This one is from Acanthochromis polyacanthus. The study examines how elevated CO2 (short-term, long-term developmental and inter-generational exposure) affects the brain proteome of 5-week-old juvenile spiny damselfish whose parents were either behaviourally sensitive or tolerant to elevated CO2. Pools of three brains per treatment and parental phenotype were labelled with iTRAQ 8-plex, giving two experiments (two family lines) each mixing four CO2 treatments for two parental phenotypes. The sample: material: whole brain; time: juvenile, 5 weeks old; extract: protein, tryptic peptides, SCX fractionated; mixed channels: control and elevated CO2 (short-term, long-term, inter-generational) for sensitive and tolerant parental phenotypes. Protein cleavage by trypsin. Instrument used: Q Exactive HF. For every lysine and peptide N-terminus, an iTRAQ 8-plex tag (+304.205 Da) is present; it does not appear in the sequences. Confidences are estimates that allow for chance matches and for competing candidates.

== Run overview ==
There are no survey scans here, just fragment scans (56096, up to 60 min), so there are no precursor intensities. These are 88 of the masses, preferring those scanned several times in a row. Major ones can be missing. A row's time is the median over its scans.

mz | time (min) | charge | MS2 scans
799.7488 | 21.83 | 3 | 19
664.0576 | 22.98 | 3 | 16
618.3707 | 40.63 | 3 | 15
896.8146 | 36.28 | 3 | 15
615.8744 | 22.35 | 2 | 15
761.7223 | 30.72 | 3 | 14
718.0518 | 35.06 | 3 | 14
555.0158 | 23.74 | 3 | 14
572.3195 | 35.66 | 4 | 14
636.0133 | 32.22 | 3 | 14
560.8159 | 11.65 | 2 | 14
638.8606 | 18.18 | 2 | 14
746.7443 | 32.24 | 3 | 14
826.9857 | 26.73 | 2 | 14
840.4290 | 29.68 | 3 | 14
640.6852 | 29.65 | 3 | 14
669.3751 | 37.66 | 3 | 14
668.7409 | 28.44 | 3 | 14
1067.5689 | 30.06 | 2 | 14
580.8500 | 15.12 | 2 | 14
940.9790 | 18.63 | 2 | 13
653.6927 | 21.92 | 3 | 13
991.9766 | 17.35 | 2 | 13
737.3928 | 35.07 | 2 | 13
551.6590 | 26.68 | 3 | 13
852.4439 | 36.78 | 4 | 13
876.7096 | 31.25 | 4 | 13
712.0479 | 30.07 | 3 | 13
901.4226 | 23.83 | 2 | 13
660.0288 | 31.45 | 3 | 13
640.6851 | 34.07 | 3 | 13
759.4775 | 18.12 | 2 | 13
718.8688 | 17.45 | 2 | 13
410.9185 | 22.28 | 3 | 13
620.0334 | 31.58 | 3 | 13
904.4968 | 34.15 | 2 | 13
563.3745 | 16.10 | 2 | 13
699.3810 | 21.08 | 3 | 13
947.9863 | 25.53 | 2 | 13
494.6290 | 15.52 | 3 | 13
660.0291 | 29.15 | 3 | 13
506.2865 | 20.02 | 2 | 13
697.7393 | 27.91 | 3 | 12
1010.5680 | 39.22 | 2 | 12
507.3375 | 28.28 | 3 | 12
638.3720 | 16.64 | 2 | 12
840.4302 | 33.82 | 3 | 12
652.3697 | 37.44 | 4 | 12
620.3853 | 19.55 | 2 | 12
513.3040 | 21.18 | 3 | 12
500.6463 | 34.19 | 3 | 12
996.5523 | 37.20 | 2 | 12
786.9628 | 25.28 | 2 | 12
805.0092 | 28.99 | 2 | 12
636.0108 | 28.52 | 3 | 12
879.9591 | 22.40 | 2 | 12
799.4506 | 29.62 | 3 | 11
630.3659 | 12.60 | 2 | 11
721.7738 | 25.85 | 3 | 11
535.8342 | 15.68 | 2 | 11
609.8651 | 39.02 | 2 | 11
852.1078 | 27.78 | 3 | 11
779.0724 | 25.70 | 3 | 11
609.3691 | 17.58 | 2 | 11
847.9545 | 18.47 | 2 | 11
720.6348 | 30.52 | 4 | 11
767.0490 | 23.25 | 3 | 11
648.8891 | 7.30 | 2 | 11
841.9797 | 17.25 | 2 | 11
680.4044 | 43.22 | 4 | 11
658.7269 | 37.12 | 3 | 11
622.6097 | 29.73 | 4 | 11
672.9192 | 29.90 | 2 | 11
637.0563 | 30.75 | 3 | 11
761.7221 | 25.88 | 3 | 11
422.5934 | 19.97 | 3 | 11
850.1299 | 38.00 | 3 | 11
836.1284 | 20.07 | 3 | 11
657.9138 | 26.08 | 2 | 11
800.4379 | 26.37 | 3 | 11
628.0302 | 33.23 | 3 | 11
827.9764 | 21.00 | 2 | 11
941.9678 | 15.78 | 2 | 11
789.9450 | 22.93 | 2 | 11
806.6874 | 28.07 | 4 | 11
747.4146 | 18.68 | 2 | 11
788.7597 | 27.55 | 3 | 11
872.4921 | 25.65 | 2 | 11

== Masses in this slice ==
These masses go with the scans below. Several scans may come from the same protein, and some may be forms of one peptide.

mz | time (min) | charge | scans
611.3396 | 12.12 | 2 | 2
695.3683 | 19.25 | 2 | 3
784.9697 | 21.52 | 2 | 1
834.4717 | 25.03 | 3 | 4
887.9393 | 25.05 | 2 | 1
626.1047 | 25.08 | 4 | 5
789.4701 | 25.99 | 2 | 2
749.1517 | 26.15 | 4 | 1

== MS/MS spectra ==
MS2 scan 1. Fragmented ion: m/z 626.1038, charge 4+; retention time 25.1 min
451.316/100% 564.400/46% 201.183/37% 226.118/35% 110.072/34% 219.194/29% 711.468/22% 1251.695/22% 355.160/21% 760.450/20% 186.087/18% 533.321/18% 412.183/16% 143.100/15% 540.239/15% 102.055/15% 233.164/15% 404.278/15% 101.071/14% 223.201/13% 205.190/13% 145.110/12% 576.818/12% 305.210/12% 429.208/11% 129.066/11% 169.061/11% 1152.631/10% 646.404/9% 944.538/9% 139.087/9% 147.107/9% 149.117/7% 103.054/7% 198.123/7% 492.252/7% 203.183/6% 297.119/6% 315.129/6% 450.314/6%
Suggested sequence: VEINPSHAVPQEGQFLK - 99%
Ions assigned:
ion	m/z
imm Q	101.071
imm E	102.055
imm H	110.072
int. GQ	186.087
int. PQ-CO	198.123
int. PQ	226.118
int. QEG-H2O	297.119
cleaved tag	305.210
int. QEG	315.129
int. PQE	355.160
b1+	404.278
int. PQEG	412.183
y1+	451.316
int. PSHAV	492.252
b2+	533.321
int. PQEGQ	540.239
y2+	564.400
b8++	576.818
b3+	646.404
y3+	711.468
b4+	760.450
b6+	944.538
b8+	1152.631
b9+	1251.695

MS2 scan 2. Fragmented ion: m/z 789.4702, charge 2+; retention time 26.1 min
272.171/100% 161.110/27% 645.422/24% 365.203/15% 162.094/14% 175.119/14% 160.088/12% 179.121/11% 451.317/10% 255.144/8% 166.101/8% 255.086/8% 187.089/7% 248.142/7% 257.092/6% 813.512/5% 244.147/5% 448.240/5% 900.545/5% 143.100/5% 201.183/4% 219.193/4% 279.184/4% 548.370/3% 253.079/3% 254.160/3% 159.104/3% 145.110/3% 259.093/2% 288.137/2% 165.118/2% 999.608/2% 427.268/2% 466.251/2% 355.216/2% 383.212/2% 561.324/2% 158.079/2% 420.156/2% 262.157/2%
Suggested sequence: VLQAPSILYGGR - 35%; PHEPPAPPK - 15%
Ions assigned (top candidate):
ion	m/z
y1+	175.119
y7++	383.212
b3+	645.422
b5+	813.512
b6+	900.545

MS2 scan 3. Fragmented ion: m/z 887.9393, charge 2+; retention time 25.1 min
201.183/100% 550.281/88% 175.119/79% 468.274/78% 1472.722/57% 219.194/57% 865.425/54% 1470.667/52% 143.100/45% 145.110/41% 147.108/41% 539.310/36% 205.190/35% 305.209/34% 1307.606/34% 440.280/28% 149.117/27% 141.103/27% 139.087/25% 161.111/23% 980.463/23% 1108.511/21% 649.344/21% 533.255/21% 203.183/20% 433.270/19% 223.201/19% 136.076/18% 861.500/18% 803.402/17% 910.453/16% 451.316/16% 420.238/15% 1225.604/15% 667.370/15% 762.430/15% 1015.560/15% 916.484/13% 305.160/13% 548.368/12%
Suggested sequence: YAQGADSVEPMFR - 99%
Ions assigned:
ion	m/z
imm Y	136.076
y1+	175.119
y2-NH3+	305.160
a1+	440.280
b1+	468.274
y4-NH3+	533.255
b2+	539.310
y4+	550.281
b3+	667.370
y7+	865.425
b6+	910.453
y8+	980.463
y10+	1108.511
b9+	1225.604
y12+	1307.606

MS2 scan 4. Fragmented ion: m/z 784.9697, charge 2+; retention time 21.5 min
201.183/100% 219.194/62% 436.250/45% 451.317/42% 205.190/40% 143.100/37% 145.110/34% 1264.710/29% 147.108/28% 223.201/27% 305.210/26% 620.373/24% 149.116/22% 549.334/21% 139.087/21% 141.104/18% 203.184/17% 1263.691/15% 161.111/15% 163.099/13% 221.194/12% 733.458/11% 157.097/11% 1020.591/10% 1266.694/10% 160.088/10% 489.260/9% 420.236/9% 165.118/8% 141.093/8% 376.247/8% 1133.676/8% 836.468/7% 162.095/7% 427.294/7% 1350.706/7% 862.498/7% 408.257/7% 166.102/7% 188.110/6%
Suggested sequence: MIAIEQQK - 99%
Ions assigned:
ion	m/z
cleaved tag	305.210
a1+	408.257
b1+	436.250
y1+	451.317
b2+	549.334
b3+	620.373
b4+	733.458
y4+	836.468
b5+	862.498
y6+	1020.591
y7+	1133.676

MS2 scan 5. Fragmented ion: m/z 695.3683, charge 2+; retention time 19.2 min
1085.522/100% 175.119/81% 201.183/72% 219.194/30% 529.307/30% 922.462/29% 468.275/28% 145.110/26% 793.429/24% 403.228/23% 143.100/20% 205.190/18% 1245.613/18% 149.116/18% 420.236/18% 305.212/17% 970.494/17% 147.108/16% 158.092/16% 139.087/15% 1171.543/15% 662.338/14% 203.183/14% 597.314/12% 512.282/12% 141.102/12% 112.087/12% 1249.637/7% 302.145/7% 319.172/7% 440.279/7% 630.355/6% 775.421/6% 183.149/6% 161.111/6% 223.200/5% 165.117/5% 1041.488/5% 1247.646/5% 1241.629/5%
Suggested sequence: DGGQLPDLDR - 99%
Ions assigned:
ion	m/z
imm R-NH3	112.087
y1-NH3+	158.092
y1+	175.119
cleaved tag	305.212
y3+	403.228
b1+	420.236
b4+	662.338
b5+	775.421
y9+	970.494

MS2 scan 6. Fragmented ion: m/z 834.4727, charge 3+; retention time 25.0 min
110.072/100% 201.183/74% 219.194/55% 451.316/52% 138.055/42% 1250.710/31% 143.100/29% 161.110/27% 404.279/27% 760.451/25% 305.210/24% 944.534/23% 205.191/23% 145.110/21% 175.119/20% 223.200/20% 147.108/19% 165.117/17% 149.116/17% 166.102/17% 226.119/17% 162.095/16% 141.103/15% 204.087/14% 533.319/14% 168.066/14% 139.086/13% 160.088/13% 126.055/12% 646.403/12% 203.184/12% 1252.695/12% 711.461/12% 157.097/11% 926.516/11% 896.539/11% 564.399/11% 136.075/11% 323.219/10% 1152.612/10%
The same neutral mass as scan 1, at another charge and at about the same time. The peaks in common include that scan's b2+, b3+, b4+, b6+, b8+, y1+, y2+ and y3+.
Suggested sequence: VEINPSHAVPQEGQFLK - 99%
Ions assigned:
ion	m/z
imm H	110.072
cleaved tag	305.210
b1+	404.279
y1+	451.316
b2+	533.319
y2+	564.399
b3+	646.403
y3+	711.461
b4+	760.451
y5+	896.539
b6-H2O+	926.516
b6+	944.534
b8+	1152.612
y8+	1250.710

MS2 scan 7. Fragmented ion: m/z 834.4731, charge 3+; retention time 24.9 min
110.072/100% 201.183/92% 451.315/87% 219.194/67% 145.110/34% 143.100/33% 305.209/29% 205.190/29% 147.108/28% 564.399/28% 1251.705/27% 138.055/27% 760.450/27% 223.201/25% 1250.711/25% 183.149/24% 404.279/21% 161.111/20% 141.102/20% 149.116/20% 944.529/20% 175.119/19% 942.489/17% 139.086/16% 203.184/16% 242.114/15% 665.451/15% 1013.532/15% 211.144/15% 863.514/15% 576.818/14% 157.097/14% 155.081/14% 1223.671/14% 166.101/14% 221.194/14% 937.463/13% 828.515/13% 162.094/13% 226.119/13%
Same precursor as scan 6 and at about the same time. Recurring here: that scan's b1+, b4+, b6+, y1+, y2+ and y8+.
Suggested sequence: VEINPSHAVPQEGQFLK - 90%
Ions assigned:
ion	m/z
imm H	110.072
cleaved tag	305.209
b1+	404.279
y1+	451.315
y2+	564.399
b8++	576.818
b4+	760.450
b6+	944.529
y8+	1250.711
b9+	1251.705

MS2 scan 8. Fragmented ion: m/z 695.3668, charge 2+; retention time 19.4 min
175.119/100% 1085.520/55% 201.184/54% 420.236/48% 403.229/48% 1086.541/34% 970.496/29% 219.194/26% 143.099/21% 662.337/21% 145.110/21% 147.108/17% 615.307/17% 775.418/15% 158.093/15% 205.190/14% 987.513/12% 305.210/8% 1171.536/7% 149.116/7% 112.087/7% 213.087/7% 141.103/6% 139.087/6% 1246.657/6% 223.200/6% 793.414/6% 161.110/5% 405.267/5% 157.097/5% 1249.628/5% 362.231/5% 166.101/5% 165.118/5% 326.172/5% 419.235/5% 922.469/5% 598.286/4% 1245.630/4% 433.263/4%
Same precursor as scan 5 and at about the same time. Recurring here: that scan's b1+, b4+, b5+, y1+, y3+ and y9+.
Suggested sequence: DGGQLPDLDR - 99%
Ions assigned:
ion	m/z
imm R-NH3	112.087
y1-NH3+	158.093
y1+	175.119
int. PD	213.087
cleaved tag	305.210
int. LPD	326.172
y3+	403.229
b1+	420.236
y5-NH3+	598.286
y5+	615.307
b4+	662.337
b5+	775.418
y9+	970.496
b7+	987.513

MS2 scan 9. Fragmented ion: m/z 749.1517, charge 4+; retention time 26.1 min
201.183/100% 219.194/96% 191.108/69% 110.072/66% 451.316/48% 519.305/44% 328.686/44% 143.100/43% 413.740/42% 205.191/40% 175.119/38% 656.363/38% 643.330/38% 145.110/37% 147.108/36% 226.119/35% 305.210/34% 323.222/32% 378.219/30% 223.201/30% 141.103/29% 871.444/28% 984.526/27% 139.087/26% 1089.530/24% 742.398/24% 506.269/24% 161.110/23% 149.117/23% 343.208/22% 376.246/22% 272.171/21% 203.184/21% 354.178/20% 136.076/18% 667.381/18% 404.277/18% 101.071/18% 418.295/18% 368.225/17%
Suggested sequence: VDHVALTQSPQQATEVLEVHYAPR at M+1 - 95%
Ions assigned:
ion	m/z
imm Q	101.071
imm H	110.072
imm Y	136.076
y1+	175.119
y2+	272.171
cleaved tag	305.210
b3++	328.686
y3+	343.208
int. PQQ	354.178
b4++	378.219
b1+	404.277
b5++	413.740
y4+	506.269
b2+	519.305
y5+	643.330
b3+	656.363
y6+	742.398
y7+	871.444
y8+	984.526

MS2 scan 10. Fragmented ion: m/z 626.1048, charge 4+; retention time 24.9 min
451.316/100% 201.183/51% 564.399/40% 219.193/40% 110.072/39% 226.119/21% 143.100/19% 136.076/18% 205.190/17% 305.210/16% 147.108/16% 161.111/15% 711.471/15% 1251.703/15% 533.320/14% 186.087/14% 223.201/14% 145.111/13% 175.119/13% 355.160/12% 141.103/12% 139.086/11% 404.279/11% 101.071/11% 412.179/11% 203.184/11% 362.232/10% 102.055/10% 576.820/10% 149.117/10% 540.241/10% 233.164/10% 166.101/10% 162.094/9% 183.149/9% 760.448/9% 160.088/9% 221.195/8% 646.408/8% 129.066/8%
Same precursor as scan 1 and at about the same time. Shared peaks include that scan's b2+, b3+, b4+, b8++, b9+, y1+, y2+ and y3+.
Suggested sequence: VEINPSHAVPQEGQFLK - 99%
Ions assigned:
ion	m/z
imm Q	101.071
imm E	102.055
imm H	110.072
cleaved tag	305.210
int. PQE	355.160
b1+	404.279
int. PQEG	412.179
y1+	451.316
b2+	533.320
int. PQEGQ	540.241
y2+	564.399
b8++	576.820
b3+	646.408
y3+	711.471
b4+	760.448
b9+	1251.703

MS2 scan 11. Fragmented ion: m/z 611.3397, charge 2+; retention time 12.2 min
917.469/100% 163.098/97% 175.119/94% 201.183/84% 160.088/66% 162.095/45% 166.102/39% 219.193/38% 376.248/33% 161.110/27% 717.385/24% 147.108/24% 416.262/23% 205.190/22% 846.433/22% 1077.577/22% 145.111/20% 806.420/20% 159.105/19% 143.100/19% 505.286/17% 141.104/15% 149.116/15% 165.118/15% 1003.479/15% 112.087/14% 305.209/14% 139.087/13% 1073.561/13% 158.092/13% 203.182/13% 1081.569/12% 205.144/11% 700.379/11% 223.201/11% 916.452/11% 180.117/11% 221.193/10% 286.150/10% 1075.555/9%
Suggested sequence: AEATELQR - 99%
Ions assigned:
ion	m/z
imm R-NH3	112.087
y1-NH3+	158.092
y1+	175.119
y2-NH3+	286.150
b1+	376.248
y3+	416.262
b2+	505.286
y6+	717.385
b5+	806.420
y7+	846.433

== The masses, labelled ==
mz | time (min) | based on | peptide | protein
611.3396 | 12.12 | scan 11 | AEATELQR | Uncharacterized protein (A0A3Q1EZ47)
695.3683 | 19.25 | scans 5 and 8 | DGGQLPDLDR | Cell adhesion molecule 2a (A0A3Q1H6C6)
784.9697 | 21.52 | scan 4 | MIAIEQQK | Uncharacterized protein (A0A3Q1EZ47)
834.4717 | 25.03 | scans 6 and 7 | VEINPSHAVPQEGQFLK | Cell adhesion molecule 2a (A0A3Q1H6C6)
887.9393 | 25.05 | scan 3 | YAQGADSVEPMFR | AGO2
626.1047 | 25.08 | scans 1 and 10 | VEINPSHAVPQEGQFLK | Cell adhesion molecule 2a (A0A3Q1H6C6)
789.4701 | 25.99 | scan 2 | VLQAPSILYGGR (only a guess) | AGO2, if the peptide is right
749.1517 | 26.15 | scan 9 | VDHVALTQSPQQATEVLEVHYAPR at M+1 | Cell adhesion molecule 2a (A0A3Q1H6C6)

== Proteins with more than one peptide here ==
- Scans 1, 5, 6, 7, 8, 9 and 10: 3 peptides of Cell adhesion molecule 2a (A0A3Q1H6C6). These scans cover residues 209-249 and 268-277 of its 436 residues.
- Scans 4 and 11: 2 peptides of Uncharacterized protein (A0A3Q1EZ47). These scans cover residues 13-28 of its 85 residues.